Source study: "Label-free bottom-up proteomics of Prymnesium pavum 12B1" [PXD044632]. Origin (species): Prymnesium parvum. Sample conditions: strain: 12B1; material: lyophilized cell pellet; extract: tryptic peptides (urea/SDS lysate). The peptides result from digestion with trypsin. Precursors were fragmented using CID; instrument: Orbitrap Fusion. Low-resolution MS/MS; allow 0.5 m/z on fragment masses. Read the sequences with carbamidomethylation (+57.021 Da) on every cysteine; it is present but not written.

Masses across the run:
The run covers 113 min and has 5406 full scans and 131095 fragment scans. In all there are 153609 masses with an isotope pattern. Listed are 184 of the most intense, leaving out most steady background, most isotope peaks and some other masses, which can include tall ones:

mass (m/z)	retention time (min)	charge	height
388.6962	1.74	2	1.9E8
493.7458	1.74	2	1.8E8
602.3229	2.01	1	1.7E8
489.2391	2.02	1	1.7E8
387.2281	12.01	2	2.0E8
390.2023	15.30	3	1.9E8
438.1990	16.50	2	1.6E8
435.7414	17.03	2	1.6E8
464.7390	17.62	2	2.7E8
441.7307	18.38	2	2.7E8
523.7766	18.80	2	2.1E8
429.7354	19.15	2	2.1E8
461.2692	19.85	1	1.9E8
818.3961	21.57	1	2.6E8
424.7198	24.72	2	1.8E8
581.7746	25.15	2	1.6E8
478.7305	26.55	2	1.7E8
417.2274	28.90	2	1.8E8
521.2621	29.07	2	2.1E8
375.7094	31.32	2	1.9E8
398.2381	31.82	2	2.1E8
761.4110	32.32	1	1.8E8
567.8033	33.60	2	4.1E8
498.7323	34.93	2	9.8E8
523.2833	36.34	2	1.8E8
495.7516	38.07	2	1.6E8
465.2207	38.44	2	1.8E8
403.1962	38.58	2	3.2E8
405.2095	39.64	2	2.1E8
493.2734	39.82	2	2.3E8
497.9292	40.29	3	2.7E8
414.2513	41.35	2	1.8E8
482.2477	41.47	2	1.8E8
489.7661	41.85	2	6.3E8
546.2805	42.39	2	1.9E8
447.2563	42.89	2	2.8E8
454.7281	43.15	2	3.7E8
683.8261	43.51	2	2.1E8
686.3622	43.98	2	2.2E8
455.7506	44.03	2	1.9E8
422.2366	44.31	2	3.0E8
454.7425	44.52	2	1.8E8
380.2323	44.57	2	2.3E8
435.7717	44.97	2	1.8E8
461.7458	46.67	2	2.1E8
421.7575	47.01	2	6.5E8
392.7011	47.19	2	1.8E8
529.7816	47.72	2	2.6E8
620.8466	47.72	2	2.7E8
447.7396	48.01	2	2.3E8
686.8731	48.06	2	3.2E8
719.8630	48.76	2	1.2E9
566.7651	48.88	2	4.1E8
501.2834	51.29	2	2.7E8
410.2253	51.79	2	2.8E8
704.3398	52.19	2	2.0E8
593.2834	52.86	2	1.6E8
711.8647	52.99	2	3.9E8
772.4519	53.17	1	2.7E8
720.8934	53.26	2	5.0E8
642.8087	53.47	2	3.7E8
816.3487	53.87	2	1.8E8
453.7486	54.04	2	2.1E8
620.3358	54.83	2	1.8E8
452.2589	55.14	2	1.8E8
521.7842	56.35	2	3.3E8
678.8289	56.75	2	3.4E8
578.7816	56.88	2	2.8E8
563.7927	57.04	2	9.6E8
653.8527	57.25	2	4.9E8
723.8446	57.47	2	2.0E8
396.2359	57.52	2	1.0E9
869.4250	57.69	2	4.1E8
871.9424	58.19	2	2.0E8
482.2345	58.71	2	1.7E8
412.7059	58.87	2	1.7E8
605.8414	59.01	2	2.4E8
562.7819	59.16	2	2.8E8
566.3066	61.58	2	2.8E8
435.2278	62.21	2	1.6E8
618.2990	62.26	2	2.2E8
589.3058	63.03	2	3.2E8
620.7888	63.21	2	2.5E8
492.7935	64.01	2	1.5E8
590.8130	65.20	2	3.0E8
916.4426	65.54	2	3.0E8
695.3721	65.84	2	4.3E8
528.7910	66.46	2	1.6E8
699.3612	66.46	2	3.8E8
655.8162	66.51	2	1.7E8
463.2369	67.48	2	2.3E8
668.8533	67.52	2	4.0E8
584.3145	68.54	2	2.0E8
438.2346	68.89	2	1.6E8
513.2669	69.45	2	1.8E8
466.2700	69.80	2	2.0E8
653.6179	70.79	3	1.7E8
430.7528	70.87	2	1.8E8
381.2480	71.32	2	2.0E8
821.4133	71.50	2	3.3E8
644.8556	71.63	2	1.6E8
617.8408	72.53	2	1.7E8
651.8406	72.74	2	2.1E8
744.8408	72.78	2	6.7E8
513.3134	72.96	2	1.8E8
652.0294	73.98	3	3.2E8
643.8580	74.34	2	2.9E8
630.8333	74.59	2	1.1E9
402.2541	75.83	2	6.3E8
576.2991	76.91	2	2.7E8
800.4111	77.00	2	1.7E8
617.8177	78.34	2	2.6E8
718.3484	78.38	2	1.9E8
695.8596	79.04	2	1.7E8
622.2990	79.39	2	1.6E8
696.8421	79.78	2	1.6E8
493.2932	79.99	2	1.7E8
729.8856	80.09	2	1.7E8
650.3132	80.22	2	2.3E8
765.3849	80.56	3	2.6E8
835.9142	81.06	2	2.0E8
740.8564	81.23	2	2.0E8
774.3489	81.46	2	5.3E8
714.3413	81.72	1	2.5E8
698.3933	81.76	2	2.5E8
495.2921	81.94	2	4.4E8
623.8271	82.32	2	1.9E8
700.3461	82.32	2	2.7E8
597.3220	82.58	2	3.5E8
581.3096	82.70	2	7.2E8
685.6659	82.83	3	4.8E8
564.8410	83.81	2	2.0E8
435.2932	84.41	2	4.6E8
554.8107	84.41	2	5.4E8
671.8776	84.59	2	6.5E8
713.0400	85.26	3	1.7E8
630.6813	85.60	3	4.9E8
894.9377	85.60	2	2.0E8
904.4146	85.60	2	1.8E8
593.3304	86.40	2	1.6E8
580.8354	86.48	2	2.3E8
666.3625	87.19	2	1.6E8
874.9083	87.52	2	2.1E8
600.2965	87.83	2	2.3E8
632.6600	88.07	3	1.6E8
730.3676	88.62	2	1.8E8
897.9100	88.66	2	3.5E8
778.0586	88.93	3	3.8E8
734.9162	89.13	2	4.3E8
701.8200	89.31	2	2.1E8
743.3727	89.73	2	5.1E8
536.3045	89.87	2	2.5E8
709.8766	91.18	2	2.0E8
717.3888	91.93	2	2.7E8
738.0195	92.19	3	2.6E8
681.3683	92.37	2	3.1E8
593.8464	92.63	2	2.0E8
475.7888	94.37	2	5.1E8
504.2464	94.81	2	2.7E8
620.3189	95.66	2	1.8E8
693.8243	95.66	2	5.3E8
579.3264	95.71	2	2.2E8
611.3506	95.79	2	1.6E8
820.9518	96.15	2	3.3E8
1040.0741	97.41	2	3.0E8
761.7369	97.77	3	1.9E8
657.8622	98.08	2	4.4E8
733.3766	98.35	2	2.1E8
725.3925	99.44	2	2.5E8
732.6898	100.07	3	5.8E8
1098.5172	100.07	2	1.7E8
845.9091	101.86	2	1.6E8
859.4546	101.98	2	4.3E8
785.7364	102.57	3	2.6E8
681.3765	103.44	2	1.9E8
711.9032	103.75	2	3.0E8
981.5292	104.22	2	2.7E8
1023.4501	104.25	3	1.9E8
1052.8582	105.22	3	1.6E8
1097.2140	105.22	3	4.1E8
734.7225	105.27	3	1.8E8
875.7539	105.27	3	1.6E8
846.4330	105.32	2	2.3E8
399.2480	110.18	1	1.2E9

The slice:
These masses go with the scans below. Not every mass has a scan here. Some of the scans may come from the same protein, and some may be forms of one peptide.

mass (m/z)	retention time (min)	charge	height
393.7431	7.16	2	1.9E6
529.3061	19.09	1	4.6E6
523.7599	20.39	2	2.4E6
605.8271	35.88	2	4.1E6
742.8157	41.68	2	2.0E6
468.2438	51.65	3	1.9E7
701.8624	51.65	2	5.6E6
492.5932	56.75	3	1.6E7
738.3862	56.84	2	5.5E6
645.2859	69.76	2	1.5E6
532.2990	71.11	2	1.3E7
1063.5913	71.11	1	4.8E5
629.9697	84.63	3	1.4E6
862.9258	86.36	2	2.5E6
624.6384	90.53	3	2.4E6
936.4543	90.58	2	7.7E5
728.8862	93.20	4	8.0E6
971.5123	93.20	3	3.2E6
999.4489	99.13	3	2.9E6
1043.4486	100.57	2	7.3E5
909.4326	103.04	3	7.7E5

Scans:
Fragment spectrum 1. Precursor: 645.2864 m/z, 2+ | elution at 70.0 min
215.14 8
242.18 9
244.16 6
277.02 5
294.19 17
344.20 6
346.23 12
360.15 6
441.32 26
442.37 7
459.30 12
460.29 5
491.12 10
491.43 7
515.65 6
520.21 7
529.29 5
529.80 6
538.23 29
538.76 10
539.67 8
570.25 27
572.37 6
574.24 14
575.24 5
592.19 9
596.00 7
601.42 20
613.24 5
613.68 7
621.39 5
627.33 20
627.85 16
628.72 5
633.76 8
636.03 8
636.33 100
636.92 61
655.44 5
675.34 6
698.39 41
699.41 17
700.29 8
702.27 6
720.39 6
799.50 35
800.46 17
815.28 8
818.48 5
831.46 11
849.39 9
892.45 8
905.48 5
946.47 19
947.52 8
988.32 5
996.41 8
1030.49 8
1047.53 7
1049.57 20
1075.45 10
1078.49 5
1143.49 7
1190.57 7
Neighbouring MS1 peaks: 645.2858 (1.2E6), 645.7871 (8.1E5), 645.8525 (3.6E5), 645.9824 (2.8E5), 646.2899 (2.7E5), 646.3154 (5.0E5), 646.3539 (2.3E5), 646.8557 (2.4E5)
Rank 1: VDEM(ox)TGAEFFK 0.99
Labelled peaks: 294.19 (y2), 441.32 (y3), 570.25 (y4), 698.39 (y6), 799.50 (y7), 946.47 (y8), 1075.45 (y9), 538.23 (y9++), 1190.57 (y10), 215.14 (b2), 344.20 (b3), 491.12 (b4), 592.19 (b5), 720.39 (b7), 849.39 (b8), 996.41 (b9), 1143.49 (b10), 574.24 (b5-H2O), 702.27 (b7-H2O), 636.33 (precursor-H2O++), 442.37 (y3 13C), 699.41 (y6 13C), 800.46 (y7 13C), 947.52 (y8 13C)

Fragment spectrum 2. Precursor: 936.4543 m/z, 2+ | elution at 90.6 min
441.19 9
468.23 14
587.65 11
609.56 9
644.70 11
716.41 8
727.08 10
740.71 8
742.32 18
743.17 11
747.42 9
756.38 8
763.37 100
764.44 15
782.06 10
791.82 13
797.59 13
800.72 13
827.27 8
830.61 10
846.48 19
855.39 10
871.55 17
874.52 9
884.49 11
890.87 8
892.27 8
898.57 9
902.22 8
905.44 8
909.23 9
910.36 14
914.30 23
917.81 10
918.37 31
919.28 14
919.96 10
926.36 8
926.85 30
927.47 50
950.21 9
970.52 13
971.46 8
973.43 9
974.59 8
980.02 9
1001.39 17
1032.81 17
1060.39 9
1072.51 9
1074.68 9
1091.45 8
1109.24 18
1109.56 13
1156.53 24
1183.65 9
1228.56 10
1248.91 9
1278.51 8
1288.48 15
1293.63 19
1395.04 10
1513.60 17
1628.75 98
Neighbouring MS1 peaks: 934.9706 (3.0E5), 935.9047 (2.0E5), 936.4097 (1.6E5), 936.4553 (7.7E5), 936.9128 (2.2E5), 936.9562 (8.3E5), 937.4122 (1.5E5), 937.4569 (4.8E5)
Rank 1: MAQFTHWVAGVVADDPK 0.99
Labelled peaks: 871.55 (y9), 970.52 (y10), 1156.53 (y11), 1293.63 (y12), 716.41 (b6), 902.22 (b7), 1001.39 (b8), 1072.51 (b9), 1228.56 (b11), 1513.60 (b14), 1628.75 (b15), 827.27 (y15-NH3++), 884.49 (b7-H2O), 874.52 (a7), 927.47 (precursor-H2O++), 971.46 (y10 13C)

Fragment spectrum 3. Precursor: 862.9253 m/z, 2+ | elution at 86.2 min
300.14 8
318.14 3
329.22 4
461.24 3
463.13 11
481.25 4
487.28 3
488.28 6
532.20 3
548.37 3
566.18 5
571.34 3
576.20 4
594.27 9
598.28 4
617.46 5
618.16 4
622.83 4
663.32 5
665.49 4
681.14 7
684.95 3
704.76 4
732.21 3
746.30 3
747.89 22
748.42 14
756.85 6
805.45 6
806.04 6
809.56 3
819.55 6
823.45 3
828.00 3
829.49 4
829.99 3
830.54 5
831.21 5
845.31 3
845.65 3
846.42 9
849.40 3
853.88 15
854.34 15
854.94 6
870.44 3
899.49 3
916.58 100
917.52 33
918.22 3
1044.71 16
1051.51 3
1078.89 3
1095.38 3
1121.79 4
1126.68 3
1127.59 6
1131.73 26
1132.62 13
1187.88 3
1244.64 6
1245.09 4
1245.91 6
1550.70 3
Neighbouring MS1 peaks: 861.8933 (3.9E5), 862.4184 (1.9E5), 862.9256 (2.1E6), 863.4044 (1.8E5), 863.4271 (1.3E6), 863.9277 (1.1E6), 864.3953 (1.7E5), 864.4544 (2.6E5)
Rank 1: DDSYLSKPAMEIISR 0.99
Labelled peaks: 488.28 (y4), 617.46 (y5), 748.42 (y6), 819.55 (y7), 916.58 (y8), 1044.71 (y9), 1131.73 (y10), 1244.64 (y11), 747.89 (y13++), 805.45 (y14++), 318.14 (b3), 481.25 (b4), 594.27 (b5), 681.14 (b6), 809.56 (b7), 1550.70 (b14), 899.49 (y8-NH3), 300.14 (b3-H2O), 463.13 (b4-H2O), 576.20 (b5-H2O), 663.32 (b6-H2O), 853.88 (precursor-H2O++), 917.52 (y8 13C), 1132.62 (y10 13C)

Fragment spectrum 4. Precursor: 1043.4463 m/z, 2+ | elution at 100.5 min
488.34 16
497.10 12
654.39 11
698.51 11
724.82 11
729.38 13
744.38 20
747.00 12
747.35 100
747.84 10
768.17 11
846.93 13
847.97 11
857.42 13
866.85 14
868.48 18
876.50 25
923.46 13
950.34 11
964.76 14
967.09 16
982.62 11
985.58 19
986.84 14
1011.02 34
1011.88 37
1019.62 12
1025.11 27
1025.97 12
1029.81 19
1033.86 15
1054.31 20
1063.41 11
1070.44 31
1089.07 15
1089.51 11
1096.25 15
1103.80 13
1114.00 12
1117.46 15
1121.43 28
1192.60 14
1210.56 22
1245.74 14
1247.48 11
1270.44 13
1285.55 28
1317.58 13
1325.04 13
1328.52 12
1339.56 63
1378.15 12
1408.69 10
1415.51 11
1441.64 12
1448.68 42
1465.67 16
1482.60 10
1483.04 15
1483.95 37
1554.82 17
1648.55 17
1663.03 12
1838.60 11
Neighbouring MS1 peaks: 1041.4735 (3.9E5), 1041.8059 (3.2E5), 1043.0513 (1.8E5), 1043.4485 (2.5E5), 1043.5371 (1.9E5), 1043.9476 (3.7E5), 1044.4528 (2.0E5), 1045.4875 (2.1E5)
Rank 1: IFYDVYDM(ox)FEPTEDGTK 0.99
Labelled peaks: 747.35 (y7), 876.50 (y8), 1285.55 (y11), 1448.68 (y12), 724.82 (y12++), 1063.41 (b8), 1210.56 (b9), 1339.56 (b10), 729.38 (y7-H2O), 1192.60 (b9-H2O), 1408.69 (a11)

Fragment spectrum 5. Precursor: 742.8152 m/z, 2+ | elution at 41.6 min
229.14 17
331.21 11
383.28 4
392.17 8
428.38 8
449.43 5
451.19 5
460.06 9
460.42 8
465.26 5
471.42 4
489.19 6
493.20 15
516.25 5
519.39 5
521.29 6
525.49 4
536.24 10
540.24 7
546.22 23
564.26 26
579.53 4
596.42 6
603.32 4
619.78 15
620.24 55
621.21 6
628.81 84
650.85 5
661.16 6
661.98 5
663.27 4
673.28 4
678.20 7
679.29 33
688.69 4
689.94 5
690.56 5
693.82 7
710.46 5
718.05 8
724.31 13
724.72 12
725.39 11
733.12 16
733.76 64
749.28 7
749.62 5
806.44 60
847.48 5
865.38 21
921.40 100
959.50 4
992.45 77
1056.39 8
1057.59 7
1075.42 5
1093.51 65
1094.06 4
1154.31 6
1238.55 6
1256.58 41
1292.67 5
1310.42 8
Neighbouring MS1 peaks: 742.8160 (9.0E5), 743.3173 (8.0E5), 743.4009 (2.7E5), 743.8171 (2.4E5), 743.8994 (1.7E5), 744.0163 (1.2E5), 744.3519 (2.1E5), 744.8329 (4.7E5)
Rank 1: VEYTADGECEGVR 0.99
Labelled peaks: 331.21 (y3), 620.24 (y5), 749.28 (y6), 806.44 (y7), 921.40 (y8), 992.45 (y9), 1093.51 (y10), 1256.58 (y11), 628.81 (y11++), 229.14 (b2), 392.17 (b3), 493.20 (b4), 564.26 (b5), 679.29 (b6), 865.38 (b8), 1154.31 (b10), 1310.42 (b12), 603.32 (y5-NH3), 1075.42 (y10-H2O), 1238.55 (y11-H2O), 619.78 (y11-H2O++), 546.22 (b5-H2O), 847.48 (b8-H2O), 1292.67 (b12-H2O), 465.26 (a4), 536.24 (a5), 733.76 (precursor-H2O++), 621.21 (y5 13C)

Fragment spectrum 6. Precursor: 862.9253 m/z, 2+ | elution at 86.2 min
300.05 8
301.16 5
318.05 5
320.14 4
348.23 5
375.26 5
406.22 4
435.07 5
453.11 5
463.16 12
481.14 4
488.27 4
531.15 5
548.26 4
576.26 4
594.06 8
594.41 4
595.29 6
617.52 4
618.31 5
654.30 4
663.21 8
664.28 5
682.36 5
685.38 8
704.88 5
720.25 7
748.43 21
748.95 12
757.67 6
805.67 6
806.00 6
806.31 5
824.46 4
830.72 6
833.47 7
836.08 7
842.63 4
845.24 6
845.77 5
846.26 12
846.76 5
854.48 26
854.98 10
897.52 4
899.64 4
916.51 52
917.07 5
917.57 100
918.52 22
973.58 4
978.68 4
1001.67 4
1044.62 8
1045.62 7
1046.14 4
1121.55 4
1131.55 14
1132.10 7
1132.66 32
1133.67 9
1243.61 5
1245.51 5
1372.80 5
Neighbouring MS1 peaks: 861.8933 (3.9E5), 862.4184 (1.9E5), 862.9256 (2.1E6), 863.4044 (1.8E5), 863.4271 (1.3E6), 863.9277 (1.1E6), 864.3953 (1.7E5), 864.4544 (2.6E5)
The same precursor as scan 3 and at about the same time. Recurring here: that scan's b4, b5, y4, y5, y6, y8, y9 and y10.
Rank 1: DDSYLSKPAMEIISR 0.99
Labelled peaks: 375.26 (y3), 488.27 (y4), 617.52 (y5), 748.43 (y6), 916.51 (y8), 1044.62 (y9), 1131.55 (y10), 318.05 (b3), 481.14 (b4), 594.41 (b5), 300.05 (b3-H2O), 463.16 (b4-H2O), 576.26 (b5-H2O), 663.21 (b6-H2O), 453.11 (a4)

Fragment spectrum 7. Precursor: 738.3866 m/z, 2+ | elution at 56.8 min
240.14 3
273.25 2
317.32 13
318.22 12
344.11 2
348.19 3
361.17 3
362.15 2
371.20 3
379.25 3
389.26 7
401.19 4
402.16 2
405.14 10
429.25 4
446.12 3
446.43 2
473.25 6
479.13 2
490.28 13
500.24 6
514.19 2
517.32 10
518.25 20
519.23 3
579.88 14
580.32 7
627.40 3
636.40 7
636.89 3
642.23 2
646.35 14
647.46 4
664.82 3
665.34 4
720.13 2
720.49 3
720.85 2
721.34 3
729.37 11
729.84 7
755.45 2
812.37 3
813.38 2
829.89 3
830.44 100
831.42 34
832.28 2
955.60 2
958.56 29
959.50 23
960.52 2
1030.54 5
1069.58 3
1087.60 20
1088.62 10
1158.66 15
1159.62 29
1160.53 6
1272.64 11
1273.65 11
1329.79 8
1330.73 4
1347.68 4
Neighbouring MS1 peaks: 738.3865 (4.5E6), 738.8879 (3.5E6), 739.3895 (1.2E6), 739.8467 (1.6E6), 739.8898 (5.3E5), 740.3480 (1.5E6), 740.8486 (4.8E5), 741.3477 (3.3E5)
Rank 1: FGIAEKPSEAELGK 0.99
Labelled peaks: 317.32 (y3), 446.43 (y4), 517.32 (y5), 830.44 (y8), 958.56 (y9), 1087.60 (y10), 1158.66 (y11), 579.88 (y11++), 636.40 (y12++), 318.22 (b3), 389.26 (b4), 518.25 (b5), 1030.54 (b10), 1159.62 (b11), 1272.64 (b12), 1329.79 (b13), 429.25 (y4-NH3), 1069.58 (y10-H2O), 371.20 (b4-H2O), 361.17 (a4), 490.28 (a5), 646.35 (y6 or b6), 729.37 (precursor-H2O++), 519.23 (b5 13C), 831.42 (y8 13C), 1088.62 (y10 13C), 1160.53 (b11 13C), 1330.73 (b13 13C)

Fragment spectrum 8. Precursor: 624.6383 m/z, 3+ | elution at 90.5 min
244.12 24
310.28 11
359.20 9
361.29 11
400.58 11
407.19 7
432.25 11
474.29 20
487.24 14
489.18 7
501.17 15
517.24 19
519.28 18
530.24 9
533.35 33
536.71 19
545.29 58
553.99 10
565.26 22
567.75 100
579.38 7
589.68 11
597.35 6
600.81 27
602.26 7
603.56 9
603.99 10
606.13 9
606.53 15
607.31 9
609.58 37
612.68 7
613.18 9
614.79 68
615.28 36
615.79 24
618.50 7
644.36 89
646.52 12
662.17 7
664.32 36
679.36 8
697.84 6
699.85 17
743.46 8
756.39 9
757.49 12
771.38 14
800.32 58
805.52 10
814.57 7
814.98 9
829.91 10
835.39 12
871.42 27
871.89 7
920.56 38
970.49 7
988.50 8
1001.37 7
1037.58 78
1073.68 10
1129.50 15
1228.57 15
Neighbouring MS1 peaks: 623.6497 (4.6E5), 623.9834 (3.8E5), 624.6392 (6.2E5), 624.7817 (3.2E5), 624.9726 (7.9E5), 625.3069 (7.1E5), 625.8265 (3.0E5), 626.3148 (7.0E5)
Same neutral mass as scan 2, at another charge and at about the same time. The peaks in common include that scan's b8, b11, y9 and y10.
Rank 1: MAQFTHWVAGVVADDPK 0.99
Labelled peaks: 244.12 (y2), 359.20 (y3), 474.29 (y4), 545.29 (y5), 644.36 (y6), 743.46 (y7), 800.32 (y8), 400.58 (y8++), 871.42 (y9), 970.49 (y10), 697.84 (y13++), 771.38 (y14++), 835.39 (y15++), 1001.37 (b8), 501.17 (b8++), 536.71 (b9++), 1129.50 (b10), 565.26 (b10++), 1228.57 (b11), 614.79 (b11++), 664.32 (b12++), 699.85 (b13++), 757.49 (b14++), 814.98 (b15++)

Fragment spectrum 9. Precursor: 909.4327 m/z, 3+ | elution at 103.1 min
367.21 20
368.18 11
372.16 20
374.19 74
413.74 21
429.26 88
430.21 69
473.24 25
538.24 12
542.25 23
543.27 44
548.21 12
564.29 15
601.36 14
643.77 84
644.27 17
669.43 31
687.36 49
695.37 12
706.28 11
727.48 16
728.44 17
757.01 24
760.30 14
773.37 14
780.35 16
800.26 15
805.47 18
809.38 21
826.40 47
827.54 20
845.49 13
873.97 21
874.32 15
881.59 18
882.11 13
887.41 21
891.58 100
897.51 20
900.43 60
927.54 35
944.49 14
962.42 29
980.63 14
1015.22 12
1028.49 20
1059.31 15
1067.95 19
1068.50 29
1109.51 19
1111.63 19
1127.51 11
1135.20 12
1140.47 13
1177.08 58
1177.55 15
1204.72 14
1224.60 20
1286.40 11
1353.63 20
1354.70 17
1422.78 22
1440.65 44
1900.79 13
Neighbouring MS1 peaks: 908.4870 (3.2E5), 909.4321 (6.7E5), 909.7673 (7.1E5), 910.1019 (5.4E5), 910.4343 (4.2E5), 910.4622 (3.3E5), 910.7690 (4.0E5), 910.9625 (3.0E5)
Rank 1: FLAFLSTTVEDESPDM(ox)TPQQVAQR 0.99
Labelled peaks: 374.19 (y3), 473.24 (y4), 601.36 (y5), 826.40 (y7), 413.74 (y7++), 927.54 (y8), 643.77 (y11++), 687.36 (y12++), 873.97 (y15++), 1067.95 (y19++), 780.35 (b7), 881.59 (b8), 980.63 (b9), 1109.51 (b10), 1224.60 (b11), 1353.63 (b12), 1440.65 (b13), 900.43 (b16++), 1900.79 (b17), 1127.51 (b20++), 1177.08 (b21++), 962.42 (b9-H2O), 760.30 (b14-H2O++), 891.58 (b16-H2O++), 564.29 (a5), 809.38 (y14++ or y7-NH3), 827.54 (y7 13C), 1354.70 (b12 13C)

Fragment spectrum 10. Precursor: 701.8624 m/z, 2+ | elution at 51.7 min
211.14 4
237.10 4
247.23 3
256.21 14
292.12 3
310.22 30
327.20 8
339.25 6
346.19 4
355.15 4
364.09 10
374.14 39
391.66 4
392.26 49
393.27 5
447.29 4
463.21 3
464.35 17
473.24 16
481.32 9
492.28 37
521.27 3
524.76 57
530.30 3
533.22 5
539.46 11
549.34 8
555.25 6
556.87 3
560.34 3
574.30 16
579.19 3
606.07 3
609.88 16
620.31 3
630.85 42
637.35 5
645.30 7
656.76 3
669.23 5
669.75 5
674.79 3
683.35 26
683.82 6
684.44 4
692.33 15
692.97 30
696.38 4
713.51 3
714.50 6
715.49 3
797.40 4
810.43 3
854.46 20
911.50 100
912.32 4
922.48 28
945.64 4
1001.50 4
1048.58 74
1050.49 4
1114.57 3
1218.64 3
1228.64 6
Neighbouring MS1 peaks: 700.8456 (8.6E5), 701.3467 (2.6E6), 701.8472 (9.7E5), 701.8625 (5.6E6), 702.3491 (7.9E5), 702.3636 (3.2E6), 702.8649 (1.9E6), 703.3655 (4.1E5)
Rank 1: LAAVHGGTYMLNR 0.99
Labelled peaks: 533.22 (y4), 696.38 (y5), 797.40 (y6), 854.46 (y7), 911.50 (y8), 1048.58 (y9), 524.76 (y9++), 574.30 (y10++), 1218.64 (y11), 609.88 (y11++), 256.21 (b3), 355.15 (b4), 492.28 (b5), 549.34 (b6), 1001.50 (b10), 1114.57 (b11), 1228.64 (b12), 327.20 (a4), 464.35 (a5), 692.97 (precursor-H2O++), 912.32 (y8 13C)

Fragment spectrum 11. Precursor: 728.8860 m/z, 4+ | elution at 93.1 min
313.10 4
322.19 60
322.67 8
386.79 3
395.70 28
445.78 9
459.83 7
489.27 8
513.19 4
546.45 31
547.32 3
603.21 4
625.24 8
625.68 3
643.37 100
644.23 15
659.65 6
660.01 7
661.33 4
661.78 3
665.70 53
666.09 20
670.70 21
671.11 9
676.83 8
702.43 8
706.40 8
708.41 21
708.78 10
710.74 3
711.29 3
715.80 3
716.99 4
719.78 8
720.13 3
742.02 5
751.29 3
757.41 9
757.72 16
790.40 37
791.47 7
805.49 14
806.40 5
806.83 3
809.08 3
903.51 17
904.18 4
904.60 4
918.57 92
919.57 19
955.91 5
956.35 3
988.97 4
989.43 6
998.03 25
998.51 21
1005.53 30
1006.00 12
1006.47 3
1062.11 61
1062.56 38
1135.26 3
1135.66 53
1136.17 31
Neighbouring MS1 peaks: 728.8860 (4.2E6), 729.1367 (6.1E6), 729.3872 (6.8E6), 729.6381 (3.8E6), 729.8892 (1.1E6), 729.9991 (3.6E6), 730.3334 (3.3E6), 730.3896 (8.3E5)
Rank 1: AIALLDHAIPGTQEAGSHQVIFPGGTVGR 0.90
Labelled peaks: 489.27 (y5), 546.45 (y6), 643.37 (y7), 322.19 (y7++), 790.40 (y8), 395.70 (y8++), 903.51 (y9), 742.02 (y15++), 998.03 (y20++), 665.70 (y20+++), 805.49 (b8), 918.57 (b9), 459.83 (b9++), 955.91 (b19++), 1005.53 (b20++), 670.70 (b20+++), 1062.11 (b21++), 708.41 (b21+++), 1135.66 (b22++), 757.72 (b22+++), 547.32 (y6 13C), 644.23 (y7 13C), 791.47 (y8 13C), 919.57 (b9 13C)

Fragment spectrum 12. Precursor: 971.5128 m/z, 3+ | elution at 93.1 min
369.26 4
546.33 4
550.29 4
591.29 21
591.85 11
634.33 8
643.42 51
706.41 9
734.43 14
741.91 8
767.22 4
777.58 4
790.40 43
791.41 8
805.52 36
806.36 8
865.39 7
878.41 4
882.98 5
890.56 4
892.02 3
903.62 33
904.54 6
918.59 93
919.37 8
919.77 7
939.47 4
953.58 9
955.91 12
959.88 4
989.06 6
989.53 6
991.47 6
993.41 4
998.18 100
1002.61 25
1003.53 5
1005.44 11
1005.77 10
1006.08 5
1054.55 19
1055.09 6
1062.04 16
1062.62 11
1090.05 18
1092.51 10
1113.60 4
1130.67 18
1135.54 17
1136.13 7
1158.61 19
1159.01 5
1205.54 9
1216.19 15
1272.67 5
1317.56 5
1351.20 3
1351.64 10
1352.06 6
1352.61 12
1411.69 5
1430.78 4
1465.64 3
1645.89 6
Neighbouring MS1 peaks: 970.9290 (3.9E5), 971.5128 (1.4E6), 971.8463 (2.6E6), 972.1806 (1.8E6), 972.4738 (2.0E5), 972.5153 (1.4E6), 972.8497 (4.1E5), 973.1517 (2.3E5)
Same neutral mass as scan 11, at another charge and at about the same time. Recurring here: scan 11's b21++, b22++, y6, y7, y8, y9, y15++ and y20++.
Rank 1: AIALLDHAIPGTQEAGSHQVIFPGGTVGR 0.99
Labelled peaks: 546.33 (y6), 643.42 (y7), 790.40 (y8), 903.62 (y9), 1002.61 (y10), 1130.67 (y11), 634.33 (y12++), 1411.69 (y14), 706.41 (y14++), 741.91 (y15++), 998.18 (y20++), 1090.05 (y22++), 1158.61 (y23++), 1216.19 (y24++), 1272.67 (y25++), 369.26 (b4), 734.43 (b7), 805.52 (b8), 918.59 (b9), 1430.78 (b14), 1645.89 (b17), 892.02 (b18++), 955.91 (b19++), 1005.44 (b20++), 1062.04 (b21++), 1135.54 (b22++), 1113.60 (y11-NH3), 989.06 (y20-H2O++), 882.98 (b18-H2O++), 777.58 (a8), 890.56 (a9), 1054.55 (y21++ or b11-H2O), 791.41 (y8 13C), 904.54 (y9 13C), 1003.53 (y10 13C)

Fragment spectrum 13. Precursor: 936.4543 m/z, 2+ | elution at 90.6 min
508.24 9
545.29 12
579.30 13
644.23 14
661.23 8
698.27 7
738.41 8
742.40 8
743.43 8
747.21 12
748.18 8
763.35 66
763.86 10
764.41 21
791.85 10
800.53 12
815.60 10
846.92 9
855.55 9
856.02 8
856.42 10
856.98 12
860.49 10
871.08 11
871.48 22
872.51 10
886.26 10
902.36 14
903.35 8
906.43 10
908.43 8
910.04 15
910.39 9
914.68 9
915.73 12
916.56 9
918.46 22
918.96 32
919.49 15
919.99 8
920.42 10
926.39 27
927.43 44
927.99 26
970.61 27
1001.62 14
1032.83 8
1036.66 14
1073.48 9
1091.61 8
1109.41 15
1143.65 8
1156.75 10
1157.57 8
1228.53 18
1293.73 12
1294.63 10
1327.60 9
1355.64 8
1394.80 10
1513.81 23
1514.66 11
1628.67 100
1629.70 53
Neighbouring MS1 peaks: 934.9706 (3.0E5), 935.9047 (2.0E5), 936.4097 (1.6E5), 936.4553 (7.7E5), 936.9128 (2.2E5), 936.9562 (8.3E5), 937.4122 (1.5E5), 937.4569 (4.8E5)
Same precursor as scan 2 and at about the same time. The peaks in common include scan 2's b8, b11, b14, b15, y9, y10, y11 and y12.
Rank 1: MAQFTHWVAGVVADDPK 0.99
Labelled peaks: 545.29 (y5), 644.23 (y6), 743.43 (y7), 800.53 (y8), 871.48 (y9), 970.61 (y10), 1156.75 (y11), 1293.73 (y12), 1394.80 (y13), 871.08 (y16++), 579.30 (b5), 902.36 (b7), 1001.62 (b8), 1228.53 (b11), 1327.60 (b12), 1513.81 (b14), 1628.67 (b15), 698.27 (b6-H2O), 927.43 (precursor-H2O++), 872.51 (y9 13C), 903.35 (b7 13C), 1157.57 (y11 13C), 1294.63 (y12 13C), 1514.66 (b14 13C), 1629.70 (b15 13C)

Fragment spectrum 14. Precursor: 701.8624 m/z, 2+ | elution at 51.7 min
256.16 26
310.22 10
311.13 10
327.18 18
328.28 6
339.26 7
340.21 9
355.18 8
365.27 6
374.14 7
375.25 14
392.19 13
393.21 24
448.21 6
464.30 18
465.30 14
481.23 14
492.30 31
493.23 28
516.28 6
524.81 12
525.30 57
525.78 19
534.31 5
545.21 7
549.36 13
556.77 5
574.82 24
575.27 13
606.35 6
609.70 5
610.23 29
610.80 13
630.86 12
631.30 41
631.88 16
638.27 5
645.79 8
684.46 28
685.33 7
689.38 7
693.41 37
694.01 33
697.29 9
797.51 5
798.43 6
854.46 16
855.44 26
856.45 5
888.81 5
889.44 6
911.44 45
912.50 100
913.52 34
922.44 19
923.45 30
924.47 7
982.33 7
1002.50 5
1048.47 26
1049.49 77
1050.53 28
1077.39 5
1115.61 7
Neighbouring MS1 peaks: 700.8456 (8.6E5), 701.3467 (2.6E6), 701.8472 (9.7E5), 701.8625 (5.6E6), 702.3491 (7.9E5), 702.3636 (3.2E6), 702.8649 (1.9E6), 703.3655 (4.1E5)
Same precursor as scan 10 and at about the same time. The peaks in common include that scan's b4, b5, b6, y6, y7, y8, y9 and y9++.
Rank 1: LAAVHGGTYMLNR 0.99
Labelled peaks: 797.51 (y6), 854.46 (y7), 911.44 (y8), 1048.47 (y9), 524.81 (y9++), 256.16 (b3), 355.18 (b4), 492.30 (b5), 549.36 (b6), 606.35 (b7), 516.28 (y4-NH3), 689.38 (b8-H2O), 327.18 (a4), 464.30 (a5)

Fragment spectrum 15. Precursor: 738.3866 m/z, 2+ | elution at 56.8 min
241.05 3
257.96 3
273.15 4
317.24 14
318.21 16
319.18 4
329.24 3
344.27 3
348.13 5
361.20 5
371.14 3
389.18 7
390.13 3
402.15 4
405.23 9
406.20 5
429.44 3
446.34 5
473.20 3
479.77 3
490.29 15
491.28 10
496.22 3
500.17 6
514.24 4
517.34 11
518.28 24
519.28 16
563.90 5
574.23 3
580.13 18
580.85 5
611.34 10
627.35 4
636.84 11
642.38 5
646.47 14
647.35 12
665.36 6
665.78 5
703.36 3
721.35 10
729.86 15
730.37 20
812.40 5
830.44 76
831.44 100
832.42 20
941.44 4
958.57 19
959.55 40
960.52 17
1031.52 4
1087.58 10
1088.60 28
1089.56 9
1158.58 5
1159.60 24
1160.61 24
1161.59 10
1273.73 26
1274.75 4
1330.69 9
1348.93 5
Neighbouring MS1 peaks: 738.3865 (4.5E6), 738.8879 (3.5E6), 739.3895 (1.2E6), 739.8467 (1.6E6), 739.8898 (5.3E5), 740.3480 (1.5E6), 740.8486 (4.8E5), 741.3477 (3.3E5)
The same precursor as scan 7 and at about the same time. Shared peaks include that scan's b11, y3, y4, y5, y8, y9, y10 and y11.
Rank 1: FGIAEKPSEAELGK 0.99
Labelled peaks: 317.24 (y3), 446.34 (y4), 517.34 (y5), 830.44 (y8), 958.57 (y9), 479.77 (y9++), 1087.58 (y10), 1158.58 (y11), 318.21 (b3), 389.18 (b4), 518.28 (b5), 959.55 (b9), 1159.60 (b11), 371.14 (b4-H2O), 361.20 (a4), 490.29 (a5), 636.84 (b12++ or y12++), 646.47 (y6 or b6), 730.37 (precursor-NH3++), 960.52 (b9 13C)

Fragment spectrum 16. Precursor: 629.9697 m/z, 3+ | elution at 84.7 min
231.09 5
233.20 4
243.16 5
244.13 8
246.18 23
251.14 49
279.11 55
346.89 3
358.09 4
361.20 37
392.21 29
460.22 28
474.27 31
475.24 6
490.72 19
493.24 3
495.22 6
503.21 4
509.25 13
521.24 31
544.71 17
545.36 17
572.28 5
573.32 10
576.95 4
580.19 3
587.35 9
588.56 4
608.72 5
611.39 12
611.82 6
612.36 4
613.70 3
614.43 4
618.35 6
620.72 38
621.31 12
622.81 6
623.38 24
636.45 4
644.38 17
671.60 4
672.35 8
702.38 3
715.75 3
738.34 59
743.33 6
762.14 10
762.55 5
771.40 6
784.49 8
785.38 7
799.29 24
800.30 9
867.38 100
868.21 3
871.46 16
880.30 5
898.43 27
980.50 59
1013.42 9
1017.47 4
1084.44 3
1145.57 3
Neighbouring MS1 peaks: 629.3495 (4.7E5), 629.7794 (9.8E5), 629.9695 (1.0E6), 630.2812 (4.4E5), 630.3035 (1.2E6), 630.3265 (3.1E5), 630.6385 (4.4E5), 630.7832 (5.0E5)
Against scan 13, this peptide measures about 15.99 Da heavier. The peaks in common include that scan's y5, y6 and y7. Moved by the same mass: that scan's b8 to 1017.47.
Rank 1: M(ox)AQFTHWVAGVVADDPK 0.99
Labelled peaks: 244.13 (y2), 474.27 (y4), 545.36 (y5), 644.38 (y6), 743.33 (y7), 771.40 (y14++), 1017.47 (b8), 509.25 (b8++), 544.71 (b9++), 1145.57 (b10), 573.32 (b10++), 622.81 (b11++), 672.35 (b12++), 871.46 (y9 or b16++), 475.24 (y4 13C)

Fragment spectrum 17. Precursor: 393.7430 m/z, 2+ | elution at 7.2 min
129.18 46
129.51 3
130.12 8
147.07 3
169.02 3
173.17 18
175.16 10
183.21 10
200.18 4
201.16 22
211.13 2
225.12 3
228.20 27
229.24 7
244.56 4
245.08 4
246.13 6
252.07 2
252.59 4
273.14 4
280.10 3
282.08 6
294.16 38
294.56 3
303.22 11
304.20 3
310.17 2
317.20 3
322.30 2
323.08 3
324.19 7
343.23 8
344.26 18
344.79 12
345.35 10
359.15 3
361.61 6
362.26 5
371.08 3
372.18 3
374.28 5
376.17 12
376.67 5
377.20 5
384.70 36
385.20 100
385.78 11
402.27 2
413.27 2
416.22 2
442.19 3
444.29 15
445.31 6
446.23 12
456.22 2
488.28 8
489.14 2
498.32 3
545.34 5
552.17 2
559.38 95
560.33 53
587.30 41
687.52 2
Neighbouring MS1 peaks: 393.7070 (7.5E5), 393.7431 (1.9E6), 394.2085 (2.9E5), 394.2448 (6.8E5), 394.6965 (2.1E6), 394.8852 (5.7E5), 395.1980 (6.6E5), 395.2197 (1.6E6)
Rank 1: VKDVVAR 0.99
Labelled peaks: 175.16 (y1), 246.13 (y2), 444.29 (y4), 559.38 (y5), 687.52 (y6), 344.26 (y6++), 228.20 (b2), 343.23 (b3), 442.19 (b4), 211.13 (b2-NH3), 200.18 (a2), 385.20 (precursor-H2O++)

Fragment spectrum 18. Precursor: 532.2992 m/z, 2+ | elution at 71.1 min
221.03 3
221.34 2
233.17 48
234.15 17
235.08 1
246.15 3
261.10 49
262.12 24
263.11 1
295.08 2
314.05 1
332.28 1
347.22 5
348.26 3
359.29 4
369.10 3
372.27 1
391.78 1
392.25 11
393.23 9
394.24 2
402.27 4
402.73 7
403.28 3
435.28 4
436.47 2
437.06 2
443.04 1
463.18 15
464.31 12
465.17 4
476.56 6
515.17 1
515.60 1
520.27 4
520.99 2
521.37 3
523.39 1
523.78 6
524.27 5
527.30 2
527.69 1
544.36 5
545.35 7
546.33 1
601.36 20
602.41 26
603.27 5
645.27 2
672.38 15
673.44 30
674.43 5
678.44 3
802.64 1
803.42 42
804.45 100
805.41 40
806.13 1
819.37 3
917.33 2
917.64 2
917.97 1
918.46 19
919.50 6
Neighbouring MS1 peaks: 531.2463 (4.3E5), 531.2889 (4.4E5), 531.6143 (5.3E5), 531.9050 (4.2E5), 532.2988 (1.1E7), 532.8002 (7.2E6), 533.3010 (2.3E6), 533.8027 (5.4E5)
Rank 1: FIMAGGQLVK 0.99
Labelled peaks: 246.15 (y2), 359.29 (y3), 544.36 (y5), 601.36 (y6), 672.38 (y7), 803.42 (y8), 402.27 (y8++), 261.10 (b2), 392.25 (b3), 463.18 (b4), 520.27 (b5), 917.33 (b9), 527.30 (y5-NH3), 233.17 (a2), 435.28 (a4)

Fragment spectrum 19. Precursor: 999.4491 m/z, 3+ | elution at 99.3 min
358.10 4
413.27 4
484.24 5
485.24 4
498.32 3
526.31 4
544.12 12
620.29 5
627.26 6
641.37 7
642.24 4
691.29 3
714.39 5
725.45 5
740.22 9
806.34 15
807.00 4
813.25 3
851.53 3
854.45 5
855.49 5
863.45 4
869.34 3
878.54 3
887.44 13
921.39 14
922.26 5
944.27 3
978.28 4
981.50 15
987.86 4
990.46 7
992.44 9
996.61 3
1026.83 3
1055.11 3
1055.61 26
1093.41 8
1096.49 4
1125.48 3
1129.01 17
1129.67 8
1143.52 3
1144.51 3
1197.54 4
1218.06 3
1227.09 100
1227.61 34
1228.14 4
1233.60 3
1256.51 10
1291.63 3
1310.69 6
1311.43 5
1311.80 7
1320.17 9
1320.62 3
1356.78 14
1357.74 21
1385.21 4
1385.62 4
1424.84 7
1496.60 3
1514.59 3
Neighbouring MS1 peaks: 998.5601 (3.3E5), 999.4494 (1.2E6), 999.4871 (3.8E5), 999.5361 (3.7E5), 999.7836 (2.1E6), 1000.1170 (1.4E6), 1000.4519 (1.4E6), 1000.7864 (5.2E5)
Against scan 5, this peptide measures about 1511.71 Da heavier. Shared peaks include that scan's y5, y7, y8, y9, y10 and y11.
Rank 1: DLEGEPVFGPDDLKVEYTADGECEGVR 0.99
Labelled peaks: 620.29 (y5), 806.34 (y7), 921.39 (y8), 992.44 (y9), 1093.41 (y10), 1256.51 (y11), 1385.62 (y12), 863.45 (y15++), 1055.61 (y19++), 1129.01 (y20++), 1227.09 (y22++), 1291.63 (y23++), 1320.17 (y24++), 358.10 (b3), 544.12 (b5), 641.37 (b6), 740.22 (b7), 887.44 (b8), 854.45 (y15-H2O++), 1218.06 (y22-H2O++), 526.31 (b5-H2O), 869.34 (b8-H2O), 922.26 (y8 13C)

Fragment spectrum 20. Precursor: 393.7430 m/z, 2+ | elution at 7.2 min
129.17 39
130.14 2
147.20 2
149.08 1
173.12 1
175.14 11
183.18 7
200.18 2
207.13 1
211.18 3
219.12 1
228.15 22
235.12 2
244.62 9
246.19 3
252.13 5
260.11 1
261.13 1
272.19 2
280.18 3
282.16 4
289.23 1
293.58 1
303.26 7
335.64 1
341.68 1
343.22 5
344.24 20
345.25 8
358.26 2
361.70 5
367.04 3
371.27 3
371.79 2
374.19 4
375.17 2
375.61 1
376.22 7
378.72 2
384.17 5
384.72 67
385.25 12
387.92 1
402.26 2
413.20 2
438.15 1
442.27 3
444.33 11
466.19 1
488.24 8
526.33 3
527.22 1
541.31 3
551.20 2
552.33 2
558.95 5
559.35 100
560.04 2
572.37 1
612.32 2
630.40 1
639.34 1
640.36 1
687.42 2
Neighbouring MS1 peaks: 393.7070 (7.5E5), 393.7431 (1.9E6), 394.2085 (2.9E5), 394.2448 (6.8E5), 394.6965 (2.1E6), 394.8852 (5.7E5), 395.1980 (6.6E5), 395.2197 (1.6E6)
The same precursor as scan 17 and at about the same time. The peaks in common include scan 17's b3, b4, y1, y2, y4, y5, y6 and y6++.
Rank 1: VKDVVAR 0.99
Labelled peaks: 175.14 (y1), 246.19 (y2), 345.25 (y3), 444.33 (y4), 559.35 (y5), 280.18 (y5++), 687.42 (y6), 344.24 (y6++), 228.15 (b2), 343.22 (b3), 442.27 (b4), 612.32 (b6), 211.18 (b2-NH3), 200.18 (a2), 384.72 (precursor-H2O++)

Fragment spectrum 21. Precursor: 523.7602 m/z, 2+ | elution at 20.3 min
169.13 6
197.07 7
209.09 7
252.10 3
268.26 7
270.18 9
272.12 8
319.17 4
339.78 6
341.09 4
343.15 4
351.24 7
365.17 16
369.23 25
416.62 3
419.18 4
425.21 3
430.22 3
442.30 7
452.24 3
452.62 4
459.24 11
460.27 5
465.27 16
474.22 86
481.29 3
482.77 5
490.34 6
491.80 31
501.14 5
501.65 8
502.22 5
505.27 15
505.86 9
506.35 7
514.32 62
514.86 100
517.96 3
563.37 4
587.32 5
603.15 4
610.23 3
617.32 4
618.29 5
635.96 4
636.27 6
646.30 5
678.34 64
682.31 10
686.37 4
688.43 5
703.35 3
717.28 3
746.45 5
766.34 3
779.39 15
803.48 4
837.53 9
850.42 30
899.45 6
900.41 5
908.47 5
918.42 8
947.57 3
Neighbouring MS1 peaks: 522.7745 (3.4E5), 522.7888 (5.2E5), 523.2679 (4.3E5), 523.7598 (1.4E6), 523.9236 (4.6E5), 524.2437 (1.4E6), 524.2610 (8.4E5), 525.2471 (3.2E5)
Rank 1: VPATPTDAM(ox)K 0.99
Labelled peaks: 365.17 (y3), 678.34 (y6), 779.39 (y7), 850.42 (y8), 474.22 (y9++), 197.07 (b2), 268.26 (b3), 369.23 (b4), 682.31 (b7), 465.27 (y9-H2O++), 351.24 (b4-H2O), 169.13 (a2), 514.86 (precursor-H2O++)

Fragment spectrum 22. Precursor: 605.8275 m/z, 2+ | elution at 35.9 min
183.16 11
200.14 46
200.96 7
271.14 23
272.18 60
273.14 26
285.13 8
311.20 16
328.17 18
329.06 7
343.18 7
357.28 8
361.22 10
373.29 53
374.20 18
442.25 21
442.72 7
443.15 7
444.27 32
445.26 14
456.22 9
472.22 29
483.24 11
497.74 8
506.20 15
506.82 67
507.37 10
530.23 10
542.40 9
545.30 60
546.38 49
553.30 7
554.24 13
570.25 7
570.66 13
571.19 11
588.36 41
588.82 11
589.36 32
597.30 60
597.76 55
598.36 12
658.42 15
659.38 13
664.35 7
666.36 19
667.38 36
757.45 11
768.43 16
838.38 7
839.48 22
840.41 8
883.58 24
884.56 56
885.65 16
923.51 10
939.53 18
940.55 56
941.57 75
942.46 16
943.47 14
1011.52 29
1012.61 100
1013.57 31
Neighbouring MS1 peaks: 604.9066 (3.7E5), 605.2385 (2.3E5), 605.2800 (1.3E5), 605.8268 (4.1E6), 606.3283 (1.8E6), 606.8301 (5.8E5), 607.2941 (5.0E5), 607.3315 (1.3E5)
Rank 1: AQAGPQITATPR 0.99
Labelled peaks: 272.18 (y2), 373.29 (y3), 444.27 (y4), 545.30 (y5), 658.42 (y6), 883.58 (y8), 442.25 (y8++), 940.55 (y9), 1011.52 (y10), 506.20 (y10++), 570.25 (y11++), 200.14 (b2), 271.14 (b3), 328.17 (b4), 553.30 (b6), 666.36 (b7), 838.38 (b9), 939.53 (b10), 768.43 (y7-H2O), 923.51 (y9-NH3), 183.16 (b2-NH3), 311.20 (b4-NH3), 597.30 (precursor-H2O++), 374.20 (y3 13C)

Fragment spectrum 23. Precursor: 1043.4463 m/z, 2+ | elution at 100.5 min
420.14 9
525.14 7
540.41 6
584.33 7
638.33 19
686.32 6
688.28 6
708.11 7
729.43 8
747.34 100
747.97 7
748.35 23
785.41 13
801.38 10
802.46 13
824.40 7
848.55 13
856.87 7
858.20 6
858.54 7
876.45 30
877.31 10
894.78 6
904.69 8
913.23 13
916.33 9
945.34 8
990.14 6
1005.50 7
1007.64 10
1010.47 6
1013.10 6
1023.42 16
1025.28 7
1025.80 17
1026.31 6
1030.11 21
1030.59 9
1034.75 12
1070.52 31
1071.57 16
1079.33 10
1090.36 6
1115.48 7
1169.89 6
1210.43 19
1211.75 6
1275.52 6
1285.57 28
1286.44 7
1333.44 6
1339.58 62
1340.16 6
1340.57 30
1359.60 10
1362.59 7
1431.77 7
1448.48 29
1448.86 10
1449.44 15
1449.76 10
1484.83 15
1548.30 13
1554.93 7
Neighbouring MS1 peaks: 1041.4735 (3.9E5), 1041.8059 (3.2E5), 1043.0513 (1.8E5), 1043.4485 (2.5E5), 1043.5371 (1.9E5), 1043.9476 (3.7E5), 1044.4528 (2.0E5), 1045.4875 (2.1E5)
Same precursor as scan 4 and at about the same time. Shared peaks include scan 4's b9, b10, y7, y8, y11 and y12.
Rank 1: IFYDVYDM(ox)FEPTEDGTK 0.99
Labelled peaks: 420.14 (y4), 747.34 (y7), 876.45 (y8), 1023.42 (y9), 1285.57 (y11), 1448.48 (y12), 638.33 (b5), 801.38 (b6), 916.33 (b7), 1210.43 (b9), 1339.58 (b10), 729.43 (y7-H2O), 858.54 (y8-H2O), 1005.50 (y9-H2O), 1034.75 (precursor-H2O++), 877.31 (y8 13C), 1286.44 (y11 13C)

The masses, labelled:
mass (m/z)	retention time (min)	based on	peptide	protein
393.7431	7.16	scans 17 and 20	VKDVVAR	Rab GDP dissociation inhibitor (A0AB34JPE9)
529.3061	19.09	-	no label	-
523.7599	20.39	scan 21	VPATPTDAM(ox)K	Rab GDP dissociation inhibitor (A0AB34JPE9)
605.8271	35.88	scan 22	AQAGPQITATPR	SET domain-containing protein (A0AB34JSF1)
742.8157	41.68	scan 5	VEYTADGECEGVR	Rab GDP dissociation inhibitor (A0AB34JPE9)
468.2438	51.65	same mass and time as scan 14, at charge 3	LAAVHGGTYMLNR	Rab GDP dissociation inhibitor (A0AB34JPE9)
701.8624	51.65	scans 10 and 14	LAAVHGGTYMLNR	Rab GDP dissociation inhibitor (A0AB34JPE9)
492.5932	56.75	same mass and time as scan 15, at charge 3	FGIAEKPSEAELGK	Rab GDP dissociation inhibitor (A0AB34JPE9)
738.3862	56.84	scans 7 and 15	FGIAEKPSEAELGK	Rab GDP dissociation inhibitor (A0AB34JPE9)
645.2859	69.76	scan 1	VDEM(ox)TGAEFFK	Rab GDP dissociation inhibitor (A0AB34JPE9)
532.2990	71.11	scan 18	FIMAGGQLVK	Rab GDP dissociation inhibitor (A0AB34JPE9)
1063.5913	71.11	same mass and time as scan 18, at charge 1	FIMAGGQLVK	Rab GDP dissociation inhibitor (A0AB34JPE9)
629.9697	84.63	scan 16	M(ox)AQFTHWVAGVVADDPK	Rab GDP dissociation inhibitor (A0AB34JPE9)
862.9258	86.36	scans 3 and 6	DDSYLSKPAMEIISR	Rab GDP dissociation inhibitor (A0AB34JPE9)
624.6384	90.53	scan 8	MAQFTHWVAGVVADDPK	Rab GDP dissociation inhibitor (A0AB34JPE9)
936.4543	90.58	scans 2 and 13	MAQFTHWVAGVVADDPK	Rab GDP dissociation inhibitor (A0AB34JPE9)
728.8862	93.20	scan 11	AIALLDHAIPGTQEAGSHQVIFPGGTVGR	Rab GDP dissociation inhibitor (A0AB34JPE9)
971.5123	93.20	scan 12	AIALLDHAIPGTQEAGSHQVIFPGGTVGR	Rab GDP dissociation inhibitor (A0AB34JPE9)
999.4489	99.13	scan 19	DLEGEPVFGPDDLKVEYTADGECEGVR	Rab GDP dissociation inhibitor (A0AB34JPE9)
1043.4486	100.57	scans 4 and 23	IFYDVYDM(ox)FEPTEDGTK	Rab GDP dissociation inhibitor (A0AB34JPE9)
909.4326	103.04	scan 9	FLAFLSTTVEDESPDM(ox)TPQQVAQR	Rab GDP dissociation inhibitor (A0AB34JPE9)

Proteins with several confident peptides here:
- Scans 1, 2, 3, 4, 5, 6, 7, 8, 9, 10, 11, 12, 13, 14, 15, 16, 17, 18, 19, 20, 21 and 23: 13 peptides of Rab GDP dissociation inhibitor (AB1Y20_017789, A0AB34JPE9). These scans cover residues 62-75, 87-96, 128-137, 149-165, 179-189, 210-224, 259-305, 329-357, 378-401 and 416-432 of its 475 residues.